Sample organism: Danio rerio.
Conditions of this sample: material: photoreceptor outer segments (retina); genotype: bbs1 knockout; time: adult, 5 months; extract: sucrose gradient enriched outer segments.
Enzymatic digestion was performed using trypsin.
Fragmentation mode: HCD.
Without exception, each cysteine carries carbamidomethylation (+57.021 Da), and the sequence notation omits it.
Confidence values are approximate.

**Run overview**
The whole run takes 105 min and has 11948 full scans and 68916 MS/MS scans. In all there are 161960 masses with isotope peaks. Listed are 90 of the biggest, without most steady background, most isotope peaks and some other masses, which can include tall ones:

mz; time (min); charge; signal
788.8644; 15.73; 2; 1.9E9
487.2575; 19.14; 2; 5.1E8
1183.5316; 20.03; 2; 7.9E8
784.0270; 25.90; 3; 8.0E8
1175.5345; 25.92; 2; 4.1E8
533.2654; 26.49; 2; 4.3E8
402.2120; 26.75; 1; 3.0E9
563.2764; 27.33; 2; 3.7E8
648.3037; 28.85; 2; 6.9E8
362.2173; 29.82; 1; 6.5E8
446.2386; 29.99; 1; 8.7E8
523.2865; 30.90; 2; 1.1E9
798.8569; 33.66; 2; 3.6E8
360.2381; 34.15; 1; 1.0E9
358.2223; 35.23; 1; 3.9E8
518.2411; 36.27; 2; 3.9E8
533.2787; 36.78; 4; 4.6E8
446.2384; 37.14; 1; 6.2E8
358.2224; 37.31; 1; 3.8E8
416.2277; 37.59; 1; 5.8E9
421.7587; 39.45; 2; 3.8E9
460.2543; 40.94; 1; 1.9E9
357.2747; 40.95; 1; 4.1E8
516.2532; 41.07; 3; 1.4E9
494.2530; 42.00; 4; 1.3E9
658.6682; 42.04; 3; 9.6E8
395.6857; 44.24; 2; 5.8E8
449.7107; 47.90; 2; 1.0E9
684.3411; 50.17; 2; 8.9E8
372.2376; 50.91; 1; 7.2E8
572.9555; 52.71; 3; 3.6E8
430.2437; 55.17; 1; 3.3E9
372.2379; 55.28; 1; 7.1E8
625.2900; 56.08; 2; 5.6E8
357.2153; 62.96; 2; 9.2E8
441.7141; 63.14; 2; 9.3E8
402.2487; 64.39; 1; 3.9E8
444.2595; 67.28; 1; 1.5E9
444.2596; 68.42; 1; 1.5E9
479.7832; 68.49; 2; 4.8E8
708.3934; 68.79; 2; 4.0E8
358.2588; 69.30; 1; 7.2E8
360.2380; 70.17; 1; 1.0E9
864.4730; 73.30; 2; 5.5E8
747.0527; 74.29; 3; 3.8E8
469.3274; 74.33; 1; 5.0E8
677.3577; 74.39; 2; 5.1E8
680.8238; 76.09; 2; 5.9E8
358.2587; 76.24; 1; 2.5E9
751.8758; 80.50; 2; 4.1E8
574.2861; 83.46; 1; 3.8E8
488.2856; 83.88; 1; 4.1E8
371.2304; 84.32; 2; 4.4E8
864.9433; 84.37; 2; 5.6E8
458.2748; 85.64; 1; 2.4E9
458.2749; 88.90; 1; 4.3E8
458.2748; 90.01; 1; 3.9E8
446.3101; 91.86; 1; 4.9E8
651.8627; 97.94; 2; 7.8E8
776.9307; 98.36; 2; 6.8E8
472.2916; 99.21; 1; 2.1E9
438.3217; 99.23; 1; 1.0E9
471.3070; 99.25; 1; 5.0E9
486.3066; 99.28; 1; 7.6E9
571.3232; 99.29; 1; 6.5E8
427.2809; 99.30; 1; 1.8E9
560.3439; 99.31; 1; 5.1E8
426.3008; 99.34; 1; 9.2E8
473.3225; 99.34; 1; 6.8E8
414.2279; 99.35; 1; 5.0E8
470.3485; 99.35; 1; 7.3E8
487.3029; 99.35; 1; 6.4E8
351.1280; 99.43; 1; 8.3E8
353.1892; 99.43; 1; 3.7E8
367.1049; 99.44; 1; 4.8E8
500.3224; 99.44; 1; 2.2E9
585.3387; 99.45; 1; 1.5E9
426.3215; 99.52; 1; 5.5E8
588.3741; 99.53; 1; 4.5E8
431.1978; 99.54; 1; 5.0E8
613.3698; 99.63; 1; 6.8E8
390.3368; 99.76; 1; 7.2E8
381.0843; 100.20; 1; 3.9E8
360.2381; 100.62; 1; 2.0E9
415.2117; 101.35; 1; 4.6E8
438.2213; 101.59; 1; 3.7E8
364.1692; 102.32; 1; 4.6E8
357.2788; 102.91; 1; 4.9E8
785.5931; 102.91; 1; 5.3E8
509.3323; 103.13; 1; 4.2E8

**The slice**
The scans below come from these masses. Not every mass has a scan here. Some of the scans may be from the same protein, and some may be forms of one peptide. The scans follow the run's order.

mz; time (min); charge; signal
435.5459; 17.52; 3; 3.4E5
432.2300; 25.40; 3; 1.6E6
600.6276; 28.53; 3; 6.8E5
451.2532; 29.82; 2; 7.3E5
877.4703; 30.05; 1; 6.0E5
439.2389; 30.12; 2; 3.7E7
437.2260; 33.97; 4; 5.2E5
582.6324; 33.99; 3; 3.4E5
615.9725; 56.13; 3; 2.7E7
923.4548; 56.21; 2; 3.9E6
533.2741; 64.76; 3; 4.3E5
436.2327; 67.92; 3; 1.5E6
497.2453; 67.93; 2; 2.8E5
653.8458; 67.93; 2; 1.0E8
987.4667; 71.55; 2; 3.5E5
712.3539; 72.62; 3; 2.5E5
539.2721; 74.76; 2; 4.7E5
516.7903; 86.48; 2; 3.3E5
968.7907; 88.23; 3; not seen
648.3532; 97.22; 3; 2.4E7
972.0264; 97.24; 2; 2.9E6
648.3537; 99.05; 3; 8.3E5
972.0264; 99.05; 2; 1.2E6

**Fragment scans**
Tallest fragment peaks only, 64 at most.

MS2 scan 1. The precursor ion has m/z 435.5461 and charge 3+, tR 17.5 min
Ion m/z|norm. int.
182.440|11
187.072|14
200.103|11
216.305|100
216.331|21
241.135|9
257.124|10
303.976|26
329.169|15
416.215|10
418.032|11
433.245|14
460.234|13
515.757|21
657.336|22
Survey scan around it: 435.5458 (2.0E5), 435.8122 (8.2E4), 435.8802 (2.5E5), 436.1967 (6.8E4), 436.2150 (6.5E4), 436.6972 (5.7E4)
Hits:
- EGAQYVSHGATGK (90%)
From: Argininosuccinate synthase (ass1, Q66I24)
Peak annotations:
433.245	y_5
657.336	y_7
329.169	y_7²⁺
460.234	y_9²⁺
187.072	b_2
416.215	y_5-NH3
515.757	y_10-NH3²⁺
257.124	int(GAQ)

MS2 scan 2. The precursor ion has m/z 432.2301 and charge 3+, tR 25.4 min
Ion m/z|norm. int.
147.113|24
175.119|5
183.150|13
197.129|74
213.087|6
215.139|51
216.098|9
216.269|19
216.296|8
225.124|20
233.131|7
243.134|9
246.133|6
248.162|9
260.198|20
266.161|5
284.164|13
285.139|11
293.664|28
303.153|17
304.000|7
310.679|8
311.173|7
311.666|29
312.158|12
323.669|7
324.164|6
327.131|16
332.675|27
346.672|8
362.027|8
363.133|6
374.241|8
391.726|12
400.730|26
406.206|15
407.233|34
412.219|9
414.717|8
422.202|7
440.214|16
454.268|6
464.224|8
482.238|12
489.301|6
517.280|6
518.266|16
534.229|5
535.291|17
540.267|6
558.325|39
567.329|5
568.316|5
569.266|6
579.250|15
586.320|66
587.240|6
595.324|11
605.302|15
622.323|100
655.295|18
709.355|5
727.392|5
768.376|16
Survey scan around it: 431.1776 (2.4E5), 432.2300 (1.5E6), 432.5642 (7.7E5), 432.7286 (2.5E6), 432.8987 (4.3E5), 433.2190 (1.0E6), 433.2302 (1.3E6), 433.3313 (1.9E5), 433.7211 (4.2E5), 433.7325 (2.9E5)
Hits:
- HKTDLNPDNLK (99%)
From: creatine kinase (ckbb, Q8AY63)
Peak annotations:
147.113	y_1
260.198	y_2
374.241	y_3
586.320	y_5
293.664	y_5²⁺
407.233	y_7²⁺
266.161	b_2
482.238	b_4
595.324	b_5
709.355	b_6
568.316	y_5-H2O
464.224	b_4-H2O
346.672	b_6-NH3²⁺
567.329	a_5
327.131	int(NPD)
440.214	int(DLNP)

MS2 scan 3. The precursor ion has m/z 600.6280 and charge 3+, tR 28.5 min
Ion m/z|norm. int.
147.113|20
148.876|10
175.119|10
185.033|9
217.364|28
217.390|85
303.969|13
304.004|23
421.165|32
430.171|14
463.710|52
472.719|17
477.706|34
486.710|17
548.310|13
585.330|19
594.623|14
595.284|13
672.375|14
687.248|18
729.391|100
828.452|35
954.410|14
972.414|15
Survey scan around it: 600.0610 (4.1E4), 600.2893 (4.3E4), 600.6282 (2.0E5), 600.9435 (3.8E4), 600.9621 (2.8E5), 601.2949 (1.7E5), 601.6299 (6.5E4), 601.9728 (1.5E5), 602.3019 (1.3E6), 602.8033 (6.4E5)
Hits:
- EEDGHHPGLVGSGGPGAVK (90%)
From: Cell cycle control protein (tmem30aa, F1QEI3)
Peak annotations:
147.113	y_1
585.330	y_7
672.375	y_8
729.391	y_9
828.452	y_10
548.310	y_13²⁺
430.171	b_8²⁺
972.414	b_9
486.710	b_9²⁺
687.248	b_6-H2O
421.165	b_8-H2O²⁺
954.410	b_9-H2O
477.706	b_9-H2O²⁺
594.623	precursor-H2O³⁺

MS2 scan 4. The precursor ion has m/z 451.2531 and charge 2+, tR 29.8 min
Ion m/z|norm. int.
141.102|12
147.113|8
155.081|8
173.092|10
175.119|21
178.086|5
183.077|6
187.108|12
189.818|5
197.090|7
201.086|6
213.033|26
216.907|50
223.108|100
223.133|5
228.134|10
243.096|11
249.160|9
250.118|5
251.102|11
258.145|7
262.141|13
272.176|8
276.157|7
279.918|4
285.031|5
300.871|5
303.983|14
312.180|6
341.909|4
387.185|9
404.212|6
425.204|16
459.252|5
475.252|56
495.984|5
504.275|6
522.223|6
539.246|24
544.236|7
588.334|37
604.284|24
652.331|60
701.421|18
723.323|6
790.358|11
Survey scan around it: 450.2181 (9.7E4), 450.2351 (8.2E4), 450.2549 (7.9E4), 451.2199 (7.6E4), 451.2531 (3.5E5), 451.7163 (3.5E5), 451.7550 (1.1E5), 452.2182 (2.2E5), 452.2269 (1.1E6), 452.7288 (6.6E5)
Hits:
- EALLAQEK (99%)
From: Phospholipid phosphatase-related protein type 1 (plppr1, Q6IQH6)
Peak annotations:
147.113	y_1
276.157	y_2
404.212	y_3
475.252	y_4
588.334	y_5
701.421	y_6
201.086	b_2
258.145	y_2-H2O
387.185	y_3-NH3
183.077	b_2-H2O
173.092	a_2

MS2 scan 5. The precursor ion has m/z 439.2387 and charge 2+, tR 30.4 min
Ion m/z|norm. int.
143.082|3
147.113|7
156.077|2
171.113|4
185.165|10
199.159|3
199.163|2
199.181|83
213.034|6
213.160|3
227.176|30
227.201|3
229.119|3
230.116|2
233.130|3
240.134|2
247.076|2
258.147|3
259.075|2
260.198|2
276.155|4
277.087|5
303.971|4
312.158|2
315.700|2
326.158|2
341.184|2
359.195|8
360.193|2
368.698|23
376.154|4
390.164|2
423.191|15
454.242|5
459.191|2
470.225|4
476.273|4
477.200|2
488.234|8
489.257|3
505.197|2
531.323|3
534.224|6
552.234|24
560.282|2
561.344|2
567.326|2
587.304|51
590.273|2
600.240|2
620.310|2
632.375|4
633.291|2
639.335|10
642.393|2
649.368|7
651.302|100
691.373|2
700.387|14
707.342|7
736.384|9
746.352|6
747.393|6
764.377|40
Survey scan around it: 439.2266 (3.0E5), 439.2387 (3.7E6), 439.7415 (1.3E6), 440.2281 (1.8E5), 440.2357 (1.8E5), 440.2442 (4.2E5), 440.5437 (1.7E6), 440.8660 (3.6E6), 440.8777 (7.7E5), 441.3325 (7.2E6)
Hits:
- LLVEM[+15.9949]EK (99%)
From: creatine kinase (ckbb, Q8AY63)
Peak annotations:
147.113	y_1
276.155	y_2
423.191	y_3
552.234	y_4
651.302	y_5
326.158	y_5²⁺
227.176	b_2
258.147	y_2-H2O
359.195	y_3-CH4SO
488.234	y_4-CH4SO
534.224	y_4-H2O
587.304	y_5-CH4SO
633.291	y_5-H2O
700.387	y_6-CH4SO
199.181	a_2
185.165	int(LV-CO)
213.160	int(LV)
229.119	int(VE)
259.075	int(EM[+15.9949]-H2O)
277.087	int(EM[+15.9949])
376.154	int(VEM[+15.9949])
505.197	int(VEM[+15.9949]E)

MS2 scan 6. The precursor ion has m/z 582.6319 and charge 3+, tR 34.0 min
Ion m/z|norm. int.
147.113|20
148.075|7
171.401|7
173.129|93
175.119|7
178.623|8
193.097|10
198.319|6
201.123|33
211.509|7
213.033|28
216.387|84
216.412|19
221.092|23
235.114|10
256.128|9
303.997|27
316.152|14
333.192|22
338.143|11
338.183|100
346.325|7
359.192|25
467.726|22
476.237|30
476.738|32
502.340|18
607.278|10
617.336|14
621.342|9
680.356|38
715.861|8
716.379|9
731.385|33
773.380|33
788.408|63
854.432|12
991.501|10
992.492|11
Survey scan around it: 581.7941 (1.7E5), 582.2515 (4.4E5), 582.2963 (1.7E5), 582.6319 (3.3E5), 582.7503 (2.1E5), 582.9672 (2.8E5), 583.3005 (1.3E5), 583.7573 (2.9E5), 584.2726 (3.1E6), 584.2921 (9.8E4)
Hits:
- TVDAPASIHSASLHPDK (90%)
From: Serine-threonine kinase receptor-associated protein (strap, Q7ZW92)
Peak annotations:
147.113	y_1
359.192	y_3
854.432	y_8
991.501	y_9
680.356	y_13²⁺
715.861	y_14²⁺
773.380	y_15²⁺
201.123	b_2
316.152	b_3
173.129	a_2
256.128	int(PAS)
338.183	int(SIH)

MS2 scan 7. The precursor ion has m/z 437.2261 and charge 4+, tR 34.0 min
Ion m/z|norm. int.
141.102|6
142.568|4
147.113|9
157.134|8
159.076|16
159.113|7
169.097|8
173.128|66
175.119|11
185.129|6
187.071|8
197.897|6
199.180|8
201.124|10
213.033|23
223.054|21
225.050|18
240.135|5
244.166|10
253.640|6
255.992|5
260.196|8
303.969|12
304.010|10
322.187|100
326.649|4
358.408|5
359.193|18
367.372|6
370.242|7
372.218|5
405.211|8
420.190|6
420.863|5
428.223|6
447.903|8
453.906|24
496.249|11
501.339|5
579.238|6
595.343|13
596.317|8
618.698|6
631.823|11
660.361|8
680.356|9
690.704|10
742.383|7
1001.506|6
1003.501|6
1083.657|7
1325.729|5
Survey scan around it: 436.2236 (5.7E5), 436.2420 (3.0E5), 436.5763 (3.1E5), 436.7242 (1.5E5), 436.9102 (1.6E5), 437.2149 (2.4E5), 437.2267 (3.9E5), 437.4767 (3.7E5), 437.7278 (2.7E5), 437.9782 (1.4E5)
Same neutral mass as scan 6, in a different charge state and at about the same time. Recurring here: that scan's b_2, y_1, y_3 and y_13²⁺.
Hits:
- TVDAPASIHSASLHPDK (90%)
From: Serine-threonine kinase receptor-associated protein (strap, Q7ZW92)
Peak annotations:
147.113	y_1
359.193	y_3
496.249	y_4
596.317	y_11²⁺
631.823	y_12²⁺
680.356	y_13²⁺
453.906	y_13³⁺
201.124	b_2
173.128	a_2
240.135	int(APA)

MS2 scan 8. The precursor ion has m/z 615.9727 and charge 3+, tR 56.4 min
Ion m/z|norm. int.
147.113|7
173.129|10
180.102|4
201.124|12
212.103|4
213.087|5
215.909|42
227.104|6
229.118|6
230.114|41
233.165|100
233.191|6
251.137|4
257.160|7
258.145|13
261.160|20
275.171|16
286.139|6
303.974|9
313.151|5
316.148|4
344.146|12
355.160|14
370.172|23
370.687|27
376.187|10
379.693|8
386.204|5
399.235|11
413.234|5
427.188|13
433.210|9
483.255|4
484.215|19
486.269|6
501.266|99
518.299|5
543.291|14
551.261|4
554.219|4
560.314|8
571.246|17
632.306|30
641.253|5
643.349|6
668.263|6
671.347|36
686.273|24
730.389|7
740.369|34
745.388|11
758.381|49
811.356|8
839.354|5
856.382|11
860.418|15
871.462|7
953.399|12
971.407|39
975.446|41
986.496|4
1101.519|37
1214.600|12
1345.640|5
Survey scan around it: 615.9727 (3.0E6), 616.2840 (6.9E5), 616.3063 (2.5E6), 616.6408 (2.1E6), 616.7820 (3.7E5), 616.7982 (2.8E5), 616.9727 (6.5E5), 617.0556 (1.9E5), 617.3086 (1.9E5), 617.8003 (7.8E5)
Hits:
- RLESGQSIDDLMPEQK (99%)
From: creatine kinase (ckbb, Q8AY63)
Peak annotations:
147.113	y_1
275.171	y_2
501.266	y_4
251.137	y_4²⁺
632.306	y_5
745.388	y_6
860.418	y_7
975.446	y_8
399.235	b_3
486.269	b_4
543.291	b_5
671.347	b_6
758.381	b_7
379.693	b_7²⁺
871.462	b_8
986.496	b_9
1101.519	b_10
551.261	b_10²⁺
1214.600	b_11
1345.640	b_12
257.160	y_2-H2O
258.145	y_2-NH3
386.204	y_3-H2O
483.255	y_4-H2O
740.369	b_7-H2O
370.687	b_7-H2O²⁺
643.349	a_6
730.389	a_7
173.129	int(SI-CO)
201.124	int(SI)
227.104	int(PE)
229.118	int(ID)
316.148	int(SID)
344.146	int(IDD)
355.160	int(PEQ)

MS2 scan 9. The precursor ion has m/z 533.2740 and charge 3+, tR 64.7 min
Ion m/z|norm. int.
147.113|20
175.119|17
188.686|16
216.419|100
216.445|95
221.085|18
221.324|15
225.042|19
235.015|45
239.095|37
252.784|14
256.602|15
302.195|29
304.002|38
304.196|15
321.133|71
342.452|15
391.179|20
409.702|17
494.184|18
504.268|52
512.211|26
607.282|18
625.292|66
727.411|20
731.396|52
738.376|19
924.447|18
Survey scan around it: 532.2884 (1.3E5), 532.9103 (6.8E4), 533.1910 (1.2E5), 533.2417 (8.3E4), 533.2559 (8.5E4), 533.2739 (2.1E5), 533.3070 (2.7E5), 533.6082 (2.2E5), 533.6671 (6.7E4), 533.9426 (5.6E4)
Hits:
- DSHTALLEGAVLEDK (99%)
From: G protein-regulated inducer of neurite outgrowth 3 (gprin3b, A0AC58JWU6)
Peak annotations:
147.113	y_1
391.179	y_3
504.268	y_4
731.396	y_7
512.211	b_5
625.292	b_6
738.376	b_7
924.447	b_9
607.282	b_6-H2O

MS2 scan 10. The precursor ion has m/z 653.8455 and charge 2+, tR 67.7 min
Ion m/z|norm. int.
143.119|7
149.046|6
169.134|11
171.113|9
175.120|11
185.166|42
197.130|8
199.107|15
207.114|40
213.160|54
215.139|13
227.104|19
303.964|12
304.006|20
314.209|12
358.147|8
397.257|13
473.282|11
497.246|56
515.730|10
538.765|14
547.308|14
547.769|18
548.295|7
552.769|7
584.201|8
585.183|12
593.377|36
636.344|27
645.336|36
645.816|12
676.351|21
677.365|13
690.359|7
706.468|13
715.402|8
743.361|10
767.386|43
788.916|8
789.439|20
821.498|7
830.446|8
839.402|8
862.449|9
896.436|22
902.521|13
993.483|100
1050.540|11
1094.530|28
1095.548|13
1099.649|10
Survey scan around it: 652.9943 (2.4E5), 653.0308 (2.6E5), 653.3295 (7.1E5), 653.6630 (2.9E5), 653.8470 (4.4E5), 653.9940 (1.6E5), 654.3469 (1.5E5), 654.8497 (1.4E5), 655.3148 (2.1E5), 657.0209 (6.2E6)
Hits:
- VLTPEMYANLR (99%)
From: creatine kinase (ckbb, Q8AY63)
Peak annotations:
175.120	y_1
473.282	y_4
636.344	y_5
767.386	y_6
896.436	y_7
993.483	y_8
497.246	y_8²⁺
1094.530	y_9
547.769	y_9²⁺
213.160	b_2
314.209	b_3
538.765	y_9-H2O²⁺
185.166	a_2
645.336	precursor-NH3²⁺
171.113	int(TP-CO)
197.130	int(LT-H2O)
199.107	int(TP)
215.139	int(LT)
227.104	int(PE)

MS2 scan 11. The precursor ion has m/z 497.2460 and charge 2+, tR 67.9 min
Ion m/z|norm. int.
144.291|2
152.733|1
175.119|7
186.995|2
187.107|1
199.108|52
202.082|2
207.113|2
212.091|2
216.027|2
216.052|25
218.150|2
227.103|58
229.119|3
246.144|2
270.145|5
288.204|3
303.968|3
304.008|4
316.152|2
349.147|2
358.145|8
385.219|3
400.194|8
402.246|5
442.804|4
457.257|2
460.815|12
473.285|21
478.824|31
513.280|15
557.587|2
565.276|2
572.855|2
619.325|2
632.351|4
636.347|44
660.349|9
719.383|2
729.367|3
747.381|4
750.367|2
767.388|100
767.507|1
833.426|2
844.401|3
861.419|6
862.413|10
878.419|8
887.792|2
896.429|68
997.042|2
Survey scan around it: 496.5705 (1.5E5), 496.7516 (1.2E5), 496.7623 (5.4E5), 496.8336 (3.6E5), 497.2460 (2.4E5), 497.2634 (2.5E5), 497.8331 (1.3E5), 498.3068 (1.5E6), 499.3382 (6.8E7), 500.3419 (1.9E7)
Compared with scan 10, this peptide measures about 313.20 Da lighter. The two peak together, so the shorter may have broken off the longer in the ion source. Shared peaks include scan 10's y_1, y_4, y_5, y_6 and y_7.
Hits:
- PEMYANLR (99%)
From: creatine kinase (ckbb, Q8AY63)
Peak annotations:
175.119	y_1
288.204	y_2
402.246	y_3
473.285	y_4
636.347	y_5
767.388	y_6
896.429	y_7
227.103	b_2
358.145	b_3
385.219	y_3-NH3
619.325	y_5-NH3
750.367	y_6-NH3
878.419	y_7-H2O
199.108	a_2

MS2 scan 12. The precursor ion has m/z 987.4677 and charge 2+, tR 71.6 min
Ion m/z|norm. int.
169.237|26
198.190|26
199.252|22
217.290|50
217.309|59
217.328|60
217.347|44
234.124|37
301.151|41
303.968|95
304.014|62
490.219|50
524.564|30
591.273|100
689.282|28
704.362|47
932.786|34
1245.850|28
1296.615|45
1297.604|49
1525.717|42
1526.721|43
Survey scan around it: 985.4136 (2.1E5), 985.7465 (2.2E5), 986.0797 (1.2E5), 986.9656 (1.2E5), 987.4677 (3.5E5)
Hits:
- SVNFTQDSNYLLTGGNDK selected as M+1 (90%)
From: Serine-threonine kinase receptor-associated protein (strap, Q7ZW92)
Peak annotations:
490.219	y_5
591.273	y_6
704.362	y_7
1296.615	y_12
1525.717	y_14
301.151	b_3
1526.721	y_14+i

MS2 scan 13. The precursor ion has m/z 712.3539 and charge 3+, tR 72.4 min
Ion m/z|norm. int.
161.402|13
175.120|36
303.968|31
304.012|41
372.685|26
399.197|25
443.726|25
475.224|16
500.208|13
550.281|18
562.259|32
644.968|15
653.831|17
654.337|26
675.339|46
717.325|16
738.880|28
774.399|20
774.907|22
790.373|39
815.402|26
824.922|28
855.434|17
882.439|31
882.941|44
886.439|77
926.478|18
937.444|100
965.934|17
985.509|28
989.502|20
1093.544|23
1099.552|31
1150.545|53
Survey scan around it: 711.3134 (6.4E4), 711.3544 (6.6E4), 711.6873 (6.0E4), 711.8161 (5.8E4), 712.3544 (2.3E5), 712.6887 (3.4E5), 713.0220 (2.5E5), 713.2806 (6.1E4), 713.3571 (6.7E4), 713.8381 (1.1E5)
Hits:
- RGTGGVDTAAVGGVFDISNADR (99%)
From: creatine kinase (ckbb, Q8AY63)
Peak annotations:
175.120	y_1
475.224	y_4
562.259	y_5
675.339	y_6
790.373	y_7
937.444	y_8
1093.544	y_10
1150.545	y_11
882.439	y_18²⁺
372.685	b_8²⁺
815.402	b_9
886.439	b_10
443.726	b_10²⁺
985.509	b_11
1099.552	b_13
550.281	b_13²⁺
399.197	b_9-H2O²⁺
882.941	y_18²⁺+i

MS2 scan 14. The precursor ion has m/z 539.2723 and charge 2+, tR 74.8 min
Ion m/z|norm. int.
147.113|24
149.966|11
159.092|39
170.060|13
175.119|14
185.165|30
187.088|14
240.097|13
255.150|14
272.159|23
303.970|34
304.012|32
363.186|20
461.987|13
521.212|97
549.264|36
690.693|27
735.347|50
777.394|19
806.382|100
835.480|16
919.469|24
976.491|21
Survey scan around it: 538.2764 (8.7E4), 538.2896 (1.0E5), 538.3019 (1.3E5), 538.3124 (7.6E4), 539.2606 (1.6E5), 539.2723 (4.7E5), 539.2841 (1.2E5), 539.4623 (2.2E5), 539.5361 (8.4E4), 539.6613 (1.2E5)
Hits:
- TGIAWWTDK (99%)
From: Cell cycle control protein (tmem30aa, F1QEI3)
Peak annotations:
147.113	y_1
363.186	y_3
549.264	y_4
735.347	y_5
806.382	y_6
919.469	y_7
976.491	y_8
272.159	b_3
159.092	Imm-W

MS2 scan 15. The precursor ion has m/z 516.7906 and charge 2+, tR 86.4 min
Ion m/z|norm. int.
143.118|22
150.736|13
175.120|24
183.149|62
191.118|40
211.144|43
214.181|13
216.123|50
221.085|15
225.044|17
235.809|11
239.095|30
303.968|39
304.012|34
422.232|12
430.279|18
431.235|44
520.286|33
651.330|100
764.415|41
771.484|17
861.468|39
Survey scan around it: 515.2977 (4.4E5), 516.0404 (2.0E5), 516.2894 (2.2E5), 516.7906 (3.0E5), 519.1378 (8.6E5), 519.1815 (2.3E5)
Hits:
- GLPLMTFPR selected as M+1 (99%)
From: Phospholipid phosphatase-related protein type 1 (plppr1, Q6IQH6)
Peak annotations:
175.120	y_1
520.286	y_4
651.330	y_5
764.415	y_6
861.468	y_7
431.235	y_7²⁺
422.232	y_7-H2O²⁺
143.118	a_2
183.149	int(LP-CO)
211.144	int(LP)

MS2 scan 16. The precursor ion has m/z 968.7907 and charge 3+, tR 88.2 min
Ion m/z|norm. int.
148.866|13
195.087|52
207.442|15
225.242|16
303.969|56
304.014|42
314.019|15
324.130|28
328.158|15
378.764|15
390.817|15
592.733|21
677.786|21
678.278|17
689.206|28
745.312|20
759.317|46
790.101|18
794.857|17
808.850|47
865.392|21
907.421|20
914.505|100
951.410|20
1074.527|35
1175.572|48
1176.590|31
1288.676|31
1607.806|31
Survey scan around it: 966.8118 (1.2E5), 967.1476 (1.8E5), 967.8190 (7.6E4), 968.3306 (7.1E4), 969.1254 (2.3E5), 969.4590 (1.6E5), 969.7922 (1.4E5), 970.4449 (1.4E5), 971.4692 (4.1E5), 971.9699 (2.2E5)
Hits:
- GHEFM[+15.9949]WNEHLGYVLTCPSNLGTGLR (90%)
From: creatine kinase (ckbb, Q8AY63)
Peak annotations:
914.505	y_9
1074.527	y_10
1175.572	y_11
1288.676	y_12
1607.806	y_15
195.087	b_2
324.130	b_3
592.733	b_9²⁺
677.786	b_11²⁺
759.317	b_12²⁺
808.850	b_13²⁺
865.392	b_14²⁺

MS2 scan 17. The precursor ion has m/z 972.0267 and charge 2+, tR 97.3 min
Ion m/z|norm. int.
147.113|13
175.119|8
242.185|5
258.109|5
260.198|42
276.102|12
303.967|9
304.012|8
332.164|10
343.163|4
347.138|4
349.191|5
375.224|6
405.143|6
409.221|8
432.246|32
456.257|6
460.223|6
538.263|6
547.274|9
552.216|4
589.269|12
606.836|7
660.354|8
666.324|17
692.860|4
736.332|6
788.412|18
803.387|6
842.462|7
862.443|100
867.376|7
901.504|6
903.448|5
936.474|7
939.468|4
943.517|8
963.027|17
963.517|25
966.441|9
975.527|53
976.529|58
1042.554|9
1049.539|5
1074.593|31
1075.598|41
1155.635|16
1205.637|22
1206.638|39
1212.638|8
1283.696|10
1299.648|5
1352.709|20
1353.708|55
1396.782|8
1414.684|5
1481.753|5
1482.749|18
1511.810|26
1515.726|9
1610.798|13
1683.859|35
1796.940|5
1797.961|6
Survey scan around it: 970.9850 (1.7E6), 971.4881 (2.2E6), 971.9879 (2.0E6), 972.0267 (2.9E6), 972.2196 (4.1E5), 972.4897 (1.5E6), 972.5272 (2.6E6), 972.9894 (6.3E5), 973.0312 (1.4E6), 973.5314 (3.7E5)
Hits:
- RGIESLSVEALGALDGDLK (99%)
From: creatine kinase (ckbb, Q8AY63)
Peak annotations:
147.113	y_1
260.198	y_2
375.224	y_3
432.246	y_4
547.274	y_5
660.354	y_6
788.412	y_8
901.504	y_9
456.257	b_4
1042.554	b_10
1155.635	b_11
606.836	b_12²⁺
1283.696	b_13
1396.782	b_14
1511.810	b_15
1683.859	b_17
1796.940	b_18
242.185	y_2-H2O
963.027	precursor-H2O²⁺
963.517	precursor-NH3²⁺

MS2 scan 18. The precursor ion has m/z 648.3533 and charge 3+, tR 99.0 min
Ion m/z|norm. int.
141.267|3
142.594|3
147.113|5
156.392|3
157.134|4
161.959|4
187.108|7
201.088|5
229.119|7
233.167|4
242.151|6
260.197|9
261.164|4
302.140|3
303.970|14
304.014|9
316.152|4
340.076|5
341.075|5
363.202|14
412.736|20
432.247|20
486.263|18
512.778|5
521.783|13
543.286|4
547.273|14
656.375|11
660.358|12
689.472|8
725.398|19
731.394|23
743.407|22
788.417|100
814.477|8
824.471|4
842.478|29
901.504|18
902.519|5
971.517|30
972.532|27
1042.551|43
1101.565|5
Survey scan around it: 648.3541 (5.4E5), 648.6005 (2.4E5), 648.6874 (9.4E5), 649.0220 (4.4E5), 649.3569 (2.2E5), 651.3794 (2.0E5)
Same neutral mass as scan 17, in a different charge state, but 2 min later. Recurring here: that scan's b_10, y_1, y_2, y_4, y_5, y_6, y_8 and y_9.
Hits:
- RGIESLSVEALGALDGDLK (99%)
From: creatine kinase (ckbb, Q8AY63)
Peak annotations:
147.113	y_1
260.197	y_2
432.247	y_4
547.273	y_5
660.358	y_6
731.394	y_7
788.417	y_8
901.504	y_9
972.532	y_10
1101.565	y_11
543.286	b_5
656.375	b_6
743.407	b_7
842.478	b_8
971.517	b_9
486.263	b_9²⁺
1042.551	b_10
521.783	b_10²⁺
725.398	b_7-H2O
363.202	b_7-H2O²⁺
824.471	b_8-H2O
412.736	b_8-H2O²⁺
512.778	b_10-H2O²⁺
814.477	a_8
187.108	int(SV)
201.088	int(EA)
229.119	int(VE)
242.151	int(ALG)
316.152	int(SVE)

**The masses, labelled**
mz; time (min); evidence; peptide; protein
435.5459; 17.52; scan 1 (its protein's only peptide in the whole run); EGAQYVSHGATGK; ass1 (rests on one peptide)
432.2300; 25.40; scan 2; HKTDLNPDNLK; ckbb
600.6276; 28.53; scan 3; EEDGHHPGLVGSGGPGAVK; tmem30aa
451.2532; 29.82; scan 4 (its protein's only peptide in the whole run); EALLAQEK; plppr1 (rests on one peptide)
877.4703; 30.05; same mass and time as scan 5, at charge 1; LLVEM[+15.9949]EK; ckbb
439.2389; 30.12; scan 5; LLVEM[+15.9949]EK; ckbb
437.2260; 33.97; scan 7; TVDAPASIHSASLHPDK; strap
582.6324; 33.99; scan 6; TVDAPASIHSASLHPDK; strap
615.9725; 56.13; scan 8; RLESGQSIDDLMPEQK; ckbb
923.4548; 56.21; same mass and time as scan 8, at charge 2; RLESGQSIDDLMPEQK; ckbb
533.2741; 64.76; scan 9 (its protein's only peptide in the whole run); DSHTALLEGAVLEDK; gprin3b (rests on one peptide)
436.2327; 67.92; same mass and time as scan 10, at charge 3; VLTPEMYANLR; ckbb
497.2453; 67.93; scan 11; PEMYANLR; ckbb
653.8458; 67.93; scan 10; VLTPEMYANLR; ckbb
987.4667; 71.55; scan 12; SVNFTQDSNYLLTGGNDK selected as M+1; strap
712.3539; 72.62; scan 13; RGTGGVDTAAVGGVFDISNADR; ckbb
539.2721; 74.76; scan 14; TGIAWWTDK; tmem30aa
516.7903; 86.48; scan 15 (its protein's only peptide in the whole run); GLPLMTFPR selected as M+1; plppr1 (rests on one peptide)
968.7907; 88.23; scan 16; GHEFM[+15.9949]WNEHLGYVLTCPSNLGTGLR; ckbb
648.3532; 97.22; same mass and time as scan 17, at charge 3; RGIESLSVEALGALDGDLK; ckbb
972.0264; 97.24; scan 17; RGIESLSVEALGALDGDLK; ckbb
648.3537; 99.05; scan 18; RGIESLSVEALGALDGDLK; ckbb
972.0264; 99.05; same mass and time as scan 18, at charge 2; RGIESLSVEALGALDGDLK; ckbb

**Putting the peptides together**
- Scans 2, 5, 8, 10, 11, 13, 16, 17 and 18: 8 peptides of creatine kinase (ckbb, Q8AY63). These scans cover residues 33-43, 106-116, 152-170, 268-292, 320-341 and 359-381 of its 381 residues.
- Scans 3 and 14: 2 peptides of Cell cycle control protein (tmem30aa, F1QEI3). These scans cover residues 10-28 and 210-218 of its 372 residues.
- Scans 4 and 15: 2 peptides of Phospholipid phosphatase-related protein type 1 (plppr1, Q6IQH6). These scans cover residues 99-106 and 295-303 of its 333 residues.
- Scans 6, 7 and 12: 2 peptides of Serine-threonine kinase receptor-associated protein (strap, Q7ZW92). These scans cover residues 105-122 and 220-236 of its 329 residues.